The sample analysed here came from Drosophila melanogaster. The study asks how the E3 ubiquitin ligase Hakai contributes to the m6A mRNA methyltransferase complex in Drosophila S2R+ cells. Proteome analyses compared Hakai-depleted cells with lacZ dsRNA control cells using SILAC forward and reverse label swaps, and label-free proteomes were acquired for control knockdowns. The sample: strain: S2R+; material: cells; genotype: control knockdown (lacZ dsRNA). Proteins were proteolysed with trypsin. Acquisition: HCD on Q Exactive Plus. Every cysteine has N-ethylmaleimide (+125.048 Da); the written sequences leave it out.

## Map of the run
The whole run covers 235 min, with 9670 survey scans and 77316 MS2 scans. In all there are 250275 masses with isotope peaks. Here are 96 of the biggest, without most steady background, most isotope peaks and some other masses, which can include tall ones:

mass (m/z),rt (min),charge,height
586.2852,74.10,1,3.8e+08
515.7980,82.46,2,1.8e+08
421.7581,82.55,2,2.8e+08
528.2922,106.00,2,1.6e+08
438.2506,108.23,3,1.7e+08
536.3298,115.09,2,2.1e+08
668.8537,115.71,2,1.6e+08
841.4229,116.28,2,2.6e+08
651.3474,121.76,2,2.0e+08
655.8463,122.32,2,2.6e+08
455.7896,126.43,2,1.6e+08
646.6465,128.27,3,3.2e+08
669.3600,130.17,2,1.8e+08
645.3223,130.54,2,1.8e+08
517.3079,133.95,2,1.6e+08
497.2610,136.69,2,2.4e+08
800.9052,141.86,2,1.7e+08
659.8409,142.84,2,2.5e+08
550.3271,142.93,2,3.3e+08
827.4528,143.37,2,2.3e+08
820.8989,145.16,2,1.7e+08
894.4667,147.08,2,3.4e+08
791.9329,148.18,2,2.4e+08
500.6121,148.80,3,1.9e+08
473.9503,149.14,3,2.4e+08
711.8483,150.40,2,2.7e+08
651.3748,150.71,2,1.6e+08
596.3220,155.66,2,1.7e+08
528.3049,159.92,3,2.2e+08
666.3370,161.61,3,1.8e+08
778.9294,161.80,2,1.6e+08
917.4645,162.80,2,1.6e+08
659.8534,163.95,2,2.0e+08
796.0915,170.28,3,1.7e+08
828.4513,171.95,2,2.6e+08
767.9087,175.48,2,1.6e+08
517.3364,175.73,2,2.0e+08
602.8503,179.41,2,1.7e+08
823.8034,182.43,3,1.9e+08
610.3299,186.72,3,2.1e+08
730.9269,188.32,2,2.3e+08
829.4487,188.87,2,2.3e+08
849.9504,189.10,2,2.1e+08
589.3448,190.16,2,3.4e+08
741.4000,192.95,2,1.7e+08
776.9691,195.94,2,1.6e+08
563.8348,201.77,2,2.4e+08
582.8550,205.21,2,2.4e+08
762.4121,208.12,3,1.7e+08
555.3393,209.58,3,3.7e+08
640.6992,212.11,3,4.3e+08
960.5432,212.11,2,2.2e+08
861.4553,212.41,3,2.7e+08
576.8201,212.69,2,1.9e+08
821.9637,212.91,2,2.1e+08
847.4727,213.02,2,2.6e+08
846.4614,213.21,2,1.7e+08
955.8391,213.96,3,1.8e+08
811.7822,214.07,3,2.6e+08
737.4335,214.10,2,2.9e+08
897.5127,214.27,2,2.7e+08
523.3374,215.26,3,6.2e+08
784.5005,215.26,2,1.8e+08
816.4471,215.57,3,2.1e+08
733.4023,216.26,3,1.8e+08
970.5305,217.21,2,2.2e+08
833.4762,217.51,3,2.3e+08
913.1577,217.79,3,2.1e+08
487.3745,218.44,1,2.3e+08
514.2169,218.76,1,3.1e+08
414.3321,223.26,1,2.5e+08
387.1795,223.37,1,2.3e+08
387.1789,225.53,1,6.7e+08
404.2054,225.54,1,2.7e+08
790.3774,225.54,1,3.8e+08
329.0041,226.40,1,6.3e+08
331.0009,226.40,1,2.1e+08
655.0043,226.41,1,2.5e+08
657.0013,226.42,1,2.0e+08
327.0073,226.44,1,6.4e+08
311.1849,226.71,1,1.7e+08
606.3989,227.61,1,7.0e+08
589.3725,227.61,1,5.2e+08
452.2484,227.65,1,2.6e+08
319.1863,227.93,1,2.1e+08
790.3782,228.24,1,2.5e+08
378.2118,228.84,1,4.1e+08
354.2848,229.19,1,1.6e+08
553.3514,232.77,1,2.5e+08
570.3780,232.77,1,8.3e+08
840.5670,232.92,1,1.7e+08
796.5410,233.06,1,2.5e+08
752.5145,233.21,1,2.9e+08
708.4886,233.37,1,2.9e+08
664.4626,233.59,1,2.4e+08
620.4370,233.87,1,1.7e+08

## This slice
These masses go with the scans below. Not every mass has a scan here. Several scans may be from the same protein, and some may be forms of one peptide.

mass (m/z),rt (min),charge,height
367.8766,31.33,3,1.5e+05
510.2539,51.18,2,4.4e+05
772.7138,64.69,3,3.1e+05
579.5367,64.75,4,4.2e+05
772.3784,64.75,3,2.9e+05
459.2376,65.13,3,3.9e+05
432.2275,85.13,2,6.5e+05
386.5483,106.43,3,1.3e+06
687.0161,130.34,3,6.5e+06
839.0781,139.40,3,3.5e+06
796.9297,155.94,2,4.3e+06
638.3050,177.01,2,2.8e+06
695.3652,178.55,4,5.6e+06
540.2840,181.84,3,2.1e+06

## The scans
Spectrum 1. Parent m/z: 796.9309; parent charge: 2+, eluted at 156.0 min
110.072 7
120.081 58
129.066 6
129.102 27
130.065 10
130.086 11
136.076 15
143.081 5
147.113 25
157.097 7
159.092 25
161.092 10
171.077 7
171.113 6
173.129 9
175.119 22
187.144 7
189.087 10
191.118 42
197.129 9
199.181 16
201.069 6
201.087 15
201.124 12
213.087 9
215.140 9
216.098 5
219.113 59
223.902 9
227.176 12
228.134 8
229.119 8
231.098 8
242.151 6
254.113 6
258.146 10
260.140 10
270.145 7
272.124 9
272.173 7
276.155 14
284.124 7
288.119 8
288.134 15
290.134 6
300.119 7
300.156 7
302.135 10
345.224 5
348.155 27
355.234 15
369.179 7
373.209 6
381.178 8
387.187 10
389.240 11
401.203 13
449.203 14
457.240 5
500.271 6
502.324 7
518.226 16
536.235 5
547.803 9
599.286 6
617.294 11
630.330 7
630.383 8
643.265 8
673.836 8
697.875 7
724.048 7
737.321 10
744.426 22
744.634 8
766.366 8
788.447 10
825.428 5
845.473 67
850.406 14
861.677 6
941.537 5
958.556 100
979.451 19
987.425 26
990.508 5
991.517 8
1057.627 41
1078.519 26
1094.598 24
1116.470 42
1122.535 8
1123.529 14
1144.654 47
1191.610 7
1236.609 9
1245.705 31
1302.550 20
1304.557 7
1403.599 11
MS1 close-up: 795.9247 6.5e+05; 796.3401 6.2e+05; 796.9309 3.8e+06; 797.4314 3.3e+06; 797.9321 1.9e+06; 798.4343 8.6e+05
Peak labels: 147.11 is y1; 276.16 is y2; 389.24 is y3; 502.32 is y4; 630.38 is y5; 744.43 is y6; 845.47 is y7; 958.56 is y8; 1057.63 is y9; 1144.65 is y10; 1245.71 is y11; 219.11 is b2; 348.16 is b3; 449.20 is b4; 536.24 is b5; 129.10 is y1-H2O; 130.09 is y1-NH3; 258.15 is y2-H2O; 941.54 is y8-NH3; 518.23 is b5-H2O; 617.29 is b6-H2O; 191.12 is a2; 161.09 is internal TS-CO; 171.08 is internal TS-H2O; 187.14 is internal IT-CO; 189.09 is internal TS; 197.13 is internal IT-H2O; 199.18 is internal LL-CO; 201.09 is internal AE; 213.09 is internal ET-H2O; 215.14 is internal IT; 216.10 is internal TN; 227.18 is internal LL; 231.10 is internal ET; 242.15 is internal QL; 284.12 is internal AET-H2O; 302.14 is internal AET; 355.23 is internal QLL; 457.24 is internal ITNQ; 120.08 is Imm-F
Proposed peptide: FAETSVITNQLLEK [confident, 99%]
Source protein: Bleomycin hydrolase (Dmel\CG1440, X2JEJ0)

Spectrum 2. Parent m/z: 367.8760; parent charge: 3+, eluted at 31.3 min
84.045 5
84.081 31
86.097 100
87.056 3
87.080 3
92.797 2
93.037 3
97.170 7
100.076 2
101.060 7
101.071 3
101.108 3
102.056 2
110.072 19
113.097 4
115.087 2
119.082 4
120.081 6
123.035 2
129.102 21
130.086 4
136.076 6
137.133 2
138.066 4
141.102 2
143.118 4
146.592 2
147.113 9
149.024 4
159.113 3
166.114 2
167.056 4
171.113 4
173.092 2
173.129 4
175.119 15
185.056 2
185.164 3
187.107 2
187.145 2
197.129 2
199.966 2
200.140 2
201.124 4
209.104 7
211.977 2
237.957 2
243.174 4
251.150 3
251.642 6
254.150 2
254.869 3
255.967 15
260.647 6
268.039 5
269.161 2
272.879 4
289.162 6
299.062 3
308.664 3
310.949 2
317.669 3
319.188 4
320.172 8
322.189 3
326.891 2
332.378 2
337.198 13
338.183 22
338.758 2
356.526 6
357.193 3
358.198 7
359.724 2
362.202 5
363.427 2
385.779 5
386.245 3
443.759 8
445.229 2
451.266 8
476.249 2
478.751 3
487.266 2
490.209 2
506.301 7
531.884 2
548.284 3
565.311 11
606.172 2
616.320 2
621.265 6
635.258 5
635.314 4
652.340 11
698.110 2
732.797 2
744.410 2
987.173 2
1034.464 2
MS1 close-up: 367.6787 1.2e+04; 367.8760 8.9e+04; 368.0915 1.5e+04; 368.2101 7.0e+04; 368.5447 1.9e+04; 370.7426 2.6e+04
Peak labels: 175.12 is y1; 338.18 is y2; 451.27 is y3; 565.31 is y4; 652.34 is y5; 487.27 is y8^2+; 200.14 is b2; 337.20 is b3; 269.16 is b5^2+; 548.28 is y4-NH3; 635.31 is y5-NH3; 478.75 is y8-NH3^2+; 319.19 is b3-H2O; 320.17 is b3-NH3; 260.65 is b5-NH3^2+; 317.67 is b6-NH3^2+; 101.11 is a1; 362.20 is p-NH3^3+; 173.13 is internal IS-CO; 201.12 is internal IS; 209.10 is internal AH; 251.15 is internal HI; 322.19 is internal AHI; 84.08 is Imm-K-NH3; 86.10 is Imm-L/I; 87.06 is Imm-N; 110.07 is Imm-H; 136.08 is Imm-Y
Proposed peptide: KAHISNIYR [confident, 99%]
Source protein: Tapas, isoform B (tapas, Q0E910)

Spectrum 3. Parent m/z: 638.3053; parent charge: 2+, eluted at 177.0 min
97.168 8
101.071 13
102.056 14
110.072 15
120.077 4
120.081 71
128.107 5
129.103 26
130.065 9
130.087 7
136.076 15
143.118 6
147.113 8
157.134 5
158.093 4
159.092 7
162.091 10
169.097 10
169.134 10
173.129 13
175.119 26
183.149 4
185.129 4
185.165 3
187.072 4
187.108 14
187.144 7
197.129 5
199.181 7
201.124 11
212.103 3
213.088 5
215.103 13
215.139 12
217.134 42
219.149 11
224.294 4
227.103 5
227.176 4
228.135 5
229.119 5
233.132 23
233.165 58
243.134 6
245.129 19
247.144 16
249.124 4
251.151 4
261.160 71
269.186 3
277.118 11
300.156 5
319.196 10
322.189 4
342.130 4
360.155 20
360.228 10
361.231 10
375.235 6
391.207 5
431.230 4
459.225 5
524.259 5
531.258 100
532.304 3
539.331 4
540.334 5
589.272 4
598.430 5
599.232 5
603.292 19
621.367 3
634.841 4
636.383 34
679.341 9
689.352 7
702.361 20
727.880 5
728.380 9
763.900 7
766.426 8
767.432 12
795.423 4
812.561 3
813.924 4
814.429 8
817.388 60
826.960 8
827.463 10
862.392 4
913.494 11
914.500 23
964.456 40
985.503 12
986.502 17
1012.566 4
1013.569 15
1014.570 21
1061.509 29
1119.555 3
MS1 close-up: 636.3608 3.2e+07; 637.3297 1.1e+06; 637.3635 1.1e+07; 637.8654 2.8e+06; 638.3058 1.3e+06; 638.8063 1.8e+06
Peak labels: 175.12 is y1; 375.24 is y3; 603.29 is y4; 702.36 is y5; 817.39 is y6; 964.46 is y7; 1061.51 is y8; 531.26 is y8^2+; 215.10 is b2; 459.23 is b4; 158.09 is y1-NH3; 187.11 is a2; 431.23 is a4; 360.16 is internal DPF; 120.08 is Imm-F
Proposed peptide: VDPFDVCLSR [confident, 99%]
Source protein: Bleomycin hydrolase (Dmel\CG1440, X2JEJ0)

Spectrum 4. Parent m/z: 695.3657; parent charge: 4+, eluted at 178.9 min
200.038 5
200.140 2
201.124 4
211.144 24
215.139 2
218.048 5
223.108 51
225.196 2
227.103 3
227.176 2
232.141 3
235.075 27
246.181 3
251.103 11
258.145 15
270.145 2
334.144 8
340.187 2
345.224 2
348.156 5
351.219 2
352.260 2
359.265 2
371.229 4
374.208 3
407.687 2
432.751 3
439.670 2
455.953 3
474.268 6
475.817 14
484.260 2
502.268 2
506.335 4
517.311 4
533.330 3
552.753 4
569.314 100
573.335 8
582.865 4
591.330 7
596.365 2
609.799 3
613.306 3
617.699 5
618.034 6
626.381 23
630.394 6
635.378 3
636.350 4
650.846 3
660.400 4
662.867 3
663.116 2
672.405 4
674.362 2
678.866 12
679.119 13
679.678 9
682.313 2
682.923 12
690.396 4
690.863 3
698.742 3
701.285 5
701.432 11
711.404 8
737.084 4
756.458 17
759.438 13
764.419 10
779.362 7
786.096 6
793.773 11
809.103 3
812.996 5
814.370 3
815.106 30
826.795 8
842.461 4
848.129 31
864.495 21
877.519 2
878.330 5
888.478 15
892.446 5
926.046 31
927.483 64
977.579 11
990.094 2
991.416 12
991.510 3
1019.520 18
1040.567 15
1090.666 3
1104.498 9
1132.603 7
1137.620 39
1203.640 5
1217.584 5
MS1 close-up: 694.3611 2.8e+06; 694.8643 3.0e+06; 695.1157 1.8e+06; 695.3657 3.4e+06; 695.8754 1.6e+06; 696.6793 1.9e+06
Peak labels: no assignments
Proposed peptide: no reliable match

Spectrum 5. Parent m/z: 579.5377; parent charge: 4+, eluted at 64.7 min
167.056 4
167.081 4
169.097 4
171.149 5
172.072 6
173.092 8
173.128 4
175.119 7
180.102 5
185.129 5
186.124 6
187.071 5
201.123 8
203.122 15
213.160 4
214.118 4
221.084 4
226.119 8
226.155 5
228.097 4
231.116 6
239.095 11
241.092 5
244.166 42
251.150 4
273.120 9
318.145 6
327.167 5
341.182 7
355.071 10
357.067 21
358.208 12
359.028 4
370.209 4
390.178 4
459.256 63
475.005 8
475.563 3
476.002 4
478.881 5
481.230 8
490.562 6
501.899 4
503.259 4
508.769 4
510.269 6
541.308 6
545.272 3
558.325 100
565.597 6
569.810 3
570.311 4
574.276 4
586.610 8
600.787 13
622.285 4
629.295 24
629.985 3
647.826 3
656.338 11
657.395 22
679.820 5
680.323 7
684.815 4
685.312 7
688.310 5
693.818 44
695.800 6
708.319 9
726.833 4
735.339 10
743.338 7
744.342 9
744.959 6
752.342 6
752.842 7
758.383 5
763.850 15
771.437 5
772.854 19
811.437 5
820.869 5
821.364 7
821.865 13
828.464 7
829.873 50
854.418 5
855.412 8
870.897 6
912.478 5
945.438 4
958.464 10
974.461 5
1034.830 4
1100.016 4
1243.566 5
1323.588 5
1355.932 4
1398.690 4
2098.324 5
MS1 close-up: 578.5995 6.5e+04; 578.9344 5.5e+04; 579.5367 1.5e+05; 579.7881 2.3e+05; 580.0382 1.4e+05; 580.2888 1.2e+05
Peak labels: 244.17 is y2; 358.21 is y3; 459.26 is y4; 558.33 is y5; 657.40 is y6; 771.44 is y7; 828.46 is y8; 173.09 is b2; 708.32 is b6; 958.46 is b8; 600.79 is b11^2+; 629.30 is b12^2+; 693.82 is b13^2+; 744.34 is b14^2+; 772.85 is b15^2+; 829.87 is b16^2+; 586.61 is b17^3+; 226.16 is y2-H2O; 341.18 is y3-NH3; 811.44 is y8-NH3; 912.48 is y9-NH3; 318.15 is b3-H2O; 684.82 is b13-H2O^2+; 735.34 is b14-H2O^2+; 763.85 is b15-H2O^2+; 820.87 is b16-H2O^2+; 821.36 is b16-NH3^2+; 870.90 is b17-NH3^2+; 680.32 is a6; 172.07 is internal GN; 173.13 is internal VT-CO; 186.12 is internal NV-CO; 187.07 is internal GE; 201.12 is internal VT; 214.12 is internal NV; 251.15 is internal IH; 273.12 is internal TGN; 370.21 is internal GNVV; 821.87 is b16-NH3^2+ isotope
Proposed peptide: ATYKEDIHGGQGETGNVVTNPK [confident, 99%]
Source protein: Tapas, isoform B (tapas, Q0E910)

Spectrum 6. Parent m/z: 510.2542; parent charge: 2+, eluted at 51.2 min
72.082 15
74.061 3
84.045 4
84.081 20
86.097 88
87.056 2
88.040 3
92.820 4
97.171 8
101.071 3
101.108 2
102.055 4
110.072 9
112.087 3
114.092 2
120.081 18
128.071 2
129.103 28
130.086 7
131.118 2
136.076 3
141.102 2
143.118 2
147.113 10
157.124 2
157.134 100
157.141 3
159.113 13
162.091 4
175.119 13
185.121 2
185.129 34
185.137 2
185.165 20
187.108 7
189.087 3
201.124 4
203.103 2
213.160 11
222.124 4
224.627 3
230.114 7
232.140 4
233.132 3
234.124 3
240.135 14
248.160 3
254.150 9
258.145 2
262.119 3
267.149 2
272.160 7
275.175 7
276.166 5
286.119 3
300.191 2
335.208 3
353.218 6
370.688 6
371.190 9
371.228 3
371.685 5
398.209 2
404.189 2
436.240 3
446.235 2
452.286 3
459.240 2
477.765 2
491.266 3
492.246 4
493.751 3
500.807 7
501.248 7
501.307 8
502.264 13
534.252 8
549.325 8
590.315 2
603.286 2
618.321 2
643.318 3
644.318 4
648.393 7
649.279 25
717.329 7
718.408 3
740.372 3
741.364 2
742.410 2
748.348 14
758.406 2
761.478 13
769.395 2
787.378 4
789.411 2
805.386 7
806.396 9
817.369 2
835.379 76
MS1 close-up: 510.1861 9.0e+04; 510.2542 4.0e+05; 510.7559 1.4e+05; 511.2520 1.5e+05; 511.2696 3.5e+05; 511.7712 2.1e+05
Peak labels: 175.12 is y1; 276.17 is y2; 534.25 is y4; 649.28 is y5; 748.35 is y6; 835.38 is y7; 185.13 is b2; 272.16 is b3; 371.23 is b4; 817.37 is y7-H2O; 254.15 is b3-H2O; 353.22 is b4-H2O; 157.13 is a2; 501.25 is p-H2O^2+; 159.11 is internal SV-CO; 187.11 is internal SV; 201.12 is internal IS; 300.19 is internal ISV; 72.08 is Imm-V; 74.06 is Imm-T; 84.05 is Imm-E-H2O; 86.10 is Imm-L/I; 88.04 is Imm-D; 102.06 is Imm-E; 112.09 is Imm-R-NH3
Proposed peptide: AISVDEETR [confident, 99%]
Source protein: Tapas, isoform B (tapas, Q0E910)

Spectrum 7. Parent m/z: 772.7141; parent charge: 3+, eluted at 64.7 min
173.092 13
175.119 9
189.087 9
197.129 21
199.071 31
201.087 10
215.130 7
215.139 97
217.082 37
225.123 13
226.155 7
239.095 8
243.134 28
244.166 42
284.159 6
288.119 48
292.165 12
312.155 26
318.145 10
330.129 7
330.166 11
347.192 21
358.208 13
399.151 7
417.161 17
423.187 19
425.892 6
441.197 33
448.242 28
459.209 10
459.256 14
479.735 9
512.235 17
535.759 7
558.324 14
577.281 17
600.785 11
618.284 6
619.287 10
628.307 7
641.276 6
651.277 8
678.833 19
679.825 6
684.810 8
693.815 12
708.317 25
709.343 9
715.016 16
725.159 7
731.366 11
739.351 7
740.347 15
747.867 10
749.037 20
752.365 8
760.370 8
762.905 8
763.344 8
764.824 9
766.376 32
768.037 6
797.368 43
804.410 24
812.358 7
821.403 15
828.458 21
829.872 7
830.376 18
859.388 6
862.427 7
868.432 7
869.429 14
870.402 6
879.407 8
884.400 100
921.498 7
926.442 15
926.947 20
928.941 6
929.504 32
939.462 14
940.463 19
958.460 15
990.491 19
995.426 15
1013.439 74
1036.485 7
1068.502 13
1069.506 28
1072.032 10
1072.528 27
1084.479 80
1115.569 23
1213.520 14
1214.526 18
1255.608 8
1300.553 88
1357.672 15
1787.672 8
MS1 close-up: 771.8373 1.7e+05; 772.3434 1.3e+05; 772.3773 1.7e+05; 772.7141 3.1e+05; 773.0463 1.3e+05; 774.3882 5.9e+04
Peak labels: 244.17 is y2; 358.21 is y3; 459.26 is y4; 558.32 is y5; 828.46 is y8; 929.50 is y9; 1115.57 is y11; 1357.67 is y14; 747.87 is y15^2+; 804.41 is y16^2+; 926.44 is y18^2+; 990.49 is y19^2+; 1072.03 is y20^2+; 715.02 is y20^3+; 173.09 is b2; 708.32 is b6; 821.40 is b7; 958.46 is b8; 479.74 is b8^2+; 600.79 is b11^2+; 693.82 is b13^2+; 829.87 is b16^2+; 879.41 is b17^2+; 928.94 is b18^2+; 1036.49 is b20^2+; 226.16 is y2-H2O; 739.35 is y15-NH3^2+; 318.15 is b3-H2O; 684.81 is b13-H2O^2+; 870.40 is b17-H2O^2+; 766.38 is p-H2O^3+; 288.12 is internal GET; 830.38 is b16^2+ isotope; 926.95 is y18^2+ isotope; 1072.53 is y20^2+ isotope
Proposed peptide: ATYKEDIHGGQGETGNVVTNPK as its M+1 isotope [confident, 99%]
Source protein: Tapas, isoform B (tapas, Q0E910)

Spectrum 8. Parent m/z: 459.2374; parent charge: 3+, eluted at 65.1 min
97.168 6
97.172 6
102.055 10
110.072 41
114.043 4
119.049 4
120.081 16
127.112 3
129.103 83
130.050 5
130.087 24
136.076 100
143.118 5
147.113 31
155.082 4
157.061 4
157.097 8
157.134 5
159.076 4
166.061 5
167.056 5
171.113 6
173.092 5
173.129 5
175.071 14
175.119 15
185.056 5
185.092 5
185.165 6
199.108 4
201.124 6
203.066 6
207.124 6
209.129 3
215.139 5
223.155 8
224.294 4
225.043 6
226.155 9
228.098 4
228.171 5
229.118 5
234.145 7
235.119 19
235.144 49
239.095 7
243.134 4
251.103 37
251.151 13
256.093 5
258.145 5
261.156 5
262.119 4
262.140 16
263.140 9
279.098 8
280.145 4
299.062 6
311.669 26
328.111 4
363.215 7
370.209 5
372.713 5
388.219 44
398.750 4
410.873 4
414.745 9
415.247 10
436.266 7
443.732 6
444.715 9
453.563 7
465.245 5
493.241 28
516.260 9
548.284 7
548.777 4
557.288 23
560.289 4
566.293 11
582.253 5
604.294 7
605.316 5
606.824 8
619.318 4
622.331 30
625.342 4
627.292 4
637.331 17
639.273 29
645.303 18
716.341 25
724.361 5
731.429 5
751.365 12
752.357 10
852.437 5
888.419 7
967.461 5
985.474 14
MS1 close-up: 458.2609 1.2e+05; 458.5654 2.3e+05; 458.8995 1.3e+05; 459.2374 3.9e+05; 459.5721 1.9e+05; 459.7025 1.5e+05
Peak labels: 147.11 is y1; 262.14 is y2; 604.29 is y5; 751.37 is y6; 888.42 is y7; 444.72 is y7^2+; 985.47 is y8; 493.24 is y8^2+; 557.29 is y9^2+; 606.82 is y10^2+; 263.14 is b2; 625.34 is b5; 443.73 is b7^2+; 129.10 is y1-H2O; 130.09 is y1-NH3; 967.46 is y8-H2O; 548.28 is y9-H2O^2+; 548.78 is b9-H2O^2+; 235.14 is a2; 453.56 is p-NH3^3+; 363.22 is internal KPH; 102.06 is Imm-E; 110.07 is Imm-H; 120.08 is Imm-F; 136.08 is Imm-Y
Proposed peptide: YVKPHFNVEDK [confident, 99%]
Source protein: Bleomycin hydrolase (Dmel\CG1440, X2JEJ0)
Likely also present: HLDTDGLPHPGSK [z=3] - 234.15 is y2; 251.15 is b2; 388.22 is y4; 582.25 is b5; 622.33 is y6; 639.27 is b6; 752.36 is b7

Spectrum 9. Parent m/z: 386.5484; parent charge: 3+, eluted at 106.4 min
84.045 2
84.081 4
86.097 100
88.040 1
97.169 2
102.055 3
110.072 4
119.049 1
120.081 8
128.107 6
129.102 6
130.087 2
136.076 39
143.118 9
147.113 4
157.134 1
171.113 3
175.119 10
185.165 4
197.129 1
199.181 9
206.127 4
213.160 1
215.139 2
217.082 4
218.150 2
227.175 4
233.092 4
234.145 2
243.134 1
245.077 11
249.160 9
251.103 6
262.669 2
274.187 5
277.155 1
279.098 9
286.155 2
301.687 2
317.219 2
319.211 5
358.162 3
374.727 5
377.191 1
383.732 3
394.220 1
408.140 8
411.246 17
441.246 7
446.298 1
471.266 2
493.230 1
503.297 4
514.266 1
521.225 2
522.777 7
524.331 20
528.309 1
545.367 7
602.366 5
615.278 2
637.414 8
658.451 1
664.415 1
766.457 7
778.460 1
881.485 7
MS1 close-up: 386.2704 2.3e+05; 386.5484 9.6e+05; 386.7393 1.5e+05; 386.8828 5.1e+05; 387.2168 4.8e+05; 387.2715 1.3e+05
Peak labels: 175.12 is y1; 274.19 is y2; 411.25 is y3; 206.13 is y3^2+; 524.33 is y4; 262.67 is y4^2+; 637.41 is y5; 319.21 is y5^2+; 766.46 is y6; 383.73 is y6^2+; 881.49 is y7; 441.25 is y7^2+; 522.78 is y8^2+; 277.16 is b2; 521.23 is b4; 394.22 is y3-NH3; 374.73 is y6-H2O^2+; 514.27 is y8-NH3^2+; 249.16 is a2; 493.23 is a4; 199.18 is internal II-CO; 215.14 is internal EI-CO; 217.08 is internal DE-CO; 227.18 is internal II; 243.13 is internal EI; 245.08 is internal DE; 251.10 is internal YD-CO; 279.10 is internal YD; 358.16 is internal DEI; 408.14 is internal YDE; 84.05 is Imm-E-H2O; 86.10 is Imm-L/I; 88.04 is Imm-D; 102.06 is Imm-E; 110.07 is Imm-H; 136.08 is Imm-Y
Proposed peptide: IYDEIIHVR [confident, 99%]
Source protein: Tapas, isoform B (tapas, Q0E910)

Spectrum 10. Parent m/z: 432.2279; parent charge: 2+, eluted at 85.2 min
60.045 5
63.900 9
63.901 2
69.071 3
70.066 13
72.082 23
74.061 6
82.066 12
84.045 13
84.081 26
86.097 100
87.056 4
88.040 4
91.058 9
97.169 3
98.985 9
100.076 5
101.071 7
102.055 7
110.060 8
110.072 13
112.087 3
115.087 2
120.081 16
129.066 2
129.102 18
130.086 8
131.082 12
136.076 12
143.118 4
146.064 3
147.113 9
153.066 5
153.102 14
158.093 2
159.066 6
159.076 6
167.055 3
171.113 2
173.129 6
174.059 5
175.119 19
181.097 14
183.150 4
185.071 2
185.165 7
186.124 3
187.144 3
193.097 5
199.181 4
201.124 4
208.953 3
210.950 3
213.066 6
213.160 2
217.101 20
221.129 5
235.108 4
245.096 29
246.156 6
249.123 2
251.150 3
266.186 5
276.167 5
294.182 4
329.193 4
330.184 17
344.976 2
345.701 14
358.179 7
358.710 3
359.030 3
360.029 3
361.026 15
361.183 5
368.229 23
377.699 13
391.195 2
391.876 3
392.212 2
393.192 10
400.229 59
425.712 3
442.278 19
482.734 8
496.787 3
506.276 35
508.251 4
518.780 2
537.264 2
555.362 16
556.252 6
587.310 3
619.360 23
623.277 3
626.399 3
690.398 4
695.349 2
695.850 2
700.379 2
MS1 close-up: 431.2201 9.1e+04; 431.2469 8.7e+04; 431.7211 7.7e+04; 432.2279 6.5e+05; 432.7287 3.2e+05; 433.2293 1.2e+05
Peak labels: no assignments
Proposed peptide: not identified

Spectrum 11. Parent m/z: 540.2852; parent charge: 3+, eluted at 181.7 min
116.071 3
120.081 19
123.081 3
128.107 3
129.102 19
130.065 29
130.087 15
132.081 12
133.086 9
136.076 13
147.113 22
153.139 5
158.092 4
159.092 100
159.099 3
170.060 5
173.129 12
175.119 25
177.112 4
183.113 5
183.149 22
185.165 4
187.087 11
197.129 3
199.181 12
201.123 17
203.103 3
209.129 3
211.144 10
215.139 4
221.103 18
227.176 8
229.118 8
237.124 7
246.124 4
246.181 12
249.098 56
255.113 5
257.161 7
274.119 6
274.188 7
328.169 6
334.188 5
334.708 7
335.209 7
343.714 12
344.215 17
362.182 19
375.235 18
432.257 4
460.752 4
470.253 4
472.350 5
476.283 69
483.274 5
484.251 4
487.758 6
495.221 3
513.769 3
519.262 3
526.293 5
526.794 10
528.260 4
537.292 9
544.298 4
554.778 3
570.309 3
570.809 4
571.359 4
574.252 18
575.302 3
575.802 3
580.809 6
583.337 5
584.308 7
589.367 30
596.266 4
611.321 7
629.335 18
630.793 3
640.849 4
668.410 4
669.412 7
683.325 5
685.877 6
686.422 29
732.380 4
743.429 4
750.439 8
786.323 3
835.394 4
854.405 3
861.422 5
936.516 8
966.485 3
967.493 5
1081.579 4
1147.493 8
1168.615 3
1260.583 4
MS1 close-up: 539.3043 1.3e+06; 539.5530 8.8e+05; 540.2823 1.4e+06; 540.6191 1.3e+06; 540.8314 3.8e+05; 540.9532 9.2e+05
Peak labels: 147.11 is y1; 246.18 is y2; 472.35 is y4; 750.44 is y6; 936.52 is y7; 537.29 is y8^2+; 580.81 is y9^2+; 629.34 is y10^2+; 685.88 is y11^2+; 249.10 is b2; 362.18 is b3; 683.33 is b6; 1147.49 is b9; 574.25 is b9^2+; 1260.58 is b10; 630.79 is b10^2+; 129.10 is y1-H2O; 130.09 is y1-NH3; 528.26 is b5-H2O; 221.10 is a2; 334.19 is a3; 786.32 is internal PSHWYD; 136.08 is Imm-Y; 159.09 is Imm-W
Proposed peptide: (-17.03)-QHLPSHWYDLIVK [confident, 99%]
Source protein: Tapas, isoform B (tapas, Q0E910)

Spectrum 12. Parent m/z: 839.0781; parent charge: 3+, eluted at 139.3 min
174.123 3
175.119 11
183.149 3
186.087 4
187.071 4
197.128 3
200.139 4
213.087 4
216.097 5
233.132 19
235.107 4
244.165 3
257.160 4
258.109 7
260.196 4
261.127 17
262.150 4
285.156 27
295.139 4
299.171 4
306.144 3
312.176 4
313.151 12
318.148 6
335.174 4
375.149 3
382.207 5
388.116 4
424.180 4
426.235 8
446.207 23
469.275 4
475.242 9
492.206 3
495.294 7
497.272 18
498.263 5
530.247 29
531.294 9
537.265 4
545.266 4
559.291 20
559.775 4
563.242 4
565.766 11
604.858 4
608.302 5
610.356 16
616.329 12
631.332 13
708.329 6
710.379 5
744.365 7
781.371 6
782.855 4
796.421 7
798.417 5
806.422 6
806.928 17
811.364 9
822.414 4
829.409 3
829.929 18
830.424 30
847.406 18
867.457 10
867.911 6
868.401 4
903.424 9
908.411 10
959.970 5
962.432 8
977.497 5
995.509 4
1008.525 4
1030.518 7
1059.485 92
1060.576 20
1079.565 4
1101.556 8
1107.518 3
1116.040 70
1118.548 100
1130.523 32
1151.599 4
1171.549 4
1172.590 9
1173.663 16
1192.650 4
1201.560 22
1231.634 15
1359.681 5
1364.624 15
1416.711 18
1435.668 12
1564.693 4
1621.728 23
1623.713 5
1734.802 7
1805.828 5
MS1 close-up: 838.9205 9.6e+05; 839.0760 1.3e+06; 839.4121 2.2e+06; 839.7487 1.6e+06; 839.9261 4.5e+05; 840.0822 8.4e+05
Peak labels: 175.12 is y1; 312.18 is y2; 475.24 is y3; 631.33 is y5; 847.41 is y7; 962.43 is y8; 1059.49 is y9; 530.25 is y9^2+; 1130.52 is y10; 565.77 is y10^2+; 1201.56 is y11; 1364.62 is y12; 1435.67 is y13; 1564.69 is y14; 782.86 is y14^2+; 1621.73 is y15; 811.36 is y15^2+; 1734.80 is y16; 867.91 is y16^2+; 903.42 is y17^2+; 959.97 is y18^2+; 1116.04 is y21^2+; 744.37 is y21^3+; 285.16 is b3; 382.21 is b4; 710.38 is b7; 1151.60 is b12; 1107.52 is y21-NH3^2+; 1171.55 is y22-NH3^2+; 257.16 is a3; 187.07 is internal GE; 213.09 is internal PD; 216.10 is internal SQ; 235.11 is internal AY; 258.11 is internal GEA; 295.14 is internal QPS-H2O; 306.14 is internal AYA; 313.15 is internal QPS; 426.24 is internal PSQL; 497.27 is internal PSQLA; 610.36 is internal PSQLAI
Proposed peptide: GVQPSQLAIGEAYAAPDSEGVYHR [confident, 99%]
Source protein: Tapas, isoform B (tapas, Q0E910)

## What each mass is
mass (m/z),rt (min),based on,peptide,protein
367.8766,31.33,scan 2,KAHISNIYR,tapas
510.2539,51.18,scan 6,AISVDEETR,tapas
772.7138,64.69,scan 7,ATYKEDIHGGQGETGNVVTNPK as its M+1 isotope,tapas
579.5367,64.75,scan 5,ATYKEDIHGGQGETGNVVTNPK,tapas
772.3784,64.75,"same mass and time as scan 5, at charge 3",ATYKEDIHGGQGETGNVVTNPK,tapas
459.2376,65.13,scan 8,YVKPHFNVEDK,Bleomycin hydrolase (X2JEJ0)
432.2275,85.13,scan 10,unassigned,-
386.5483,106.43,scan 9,IYDEIIHVR,tapas
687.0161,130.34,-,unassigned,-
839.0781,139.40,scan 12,GVQPSQLAIGEAYAAPDSEGVYHR,tapas
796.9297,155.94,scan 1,FAETSVITNQLLEK,Bleomycin hydrolase (X2JEJ0)
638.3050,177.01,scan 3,VDPFDVCLSR,Bleomycin hydrolase (X2JEJ0)
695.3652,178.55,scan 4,unassigned,-
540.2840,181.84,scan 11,(-17.03)-QHLPSHWYDLIVK,tapas

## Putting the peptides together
- Scans 1, 3 and 8: 3 peptides of Bleomycin hydrolase (Dmel\CG1440, X2JEJ0). These scans cover residues 97-110, 131-140 and 354-364 of its 551 residues.
- Scans 2, 5, 6, 7, 9, 11 and 12: 6 peptides of Tapas, isoform B (tapas, Q0E910). These scans cover residues 351-372, 497-509, 626-634, 866-874, 1078-1101 and 1107-1115 of its 1222 residues.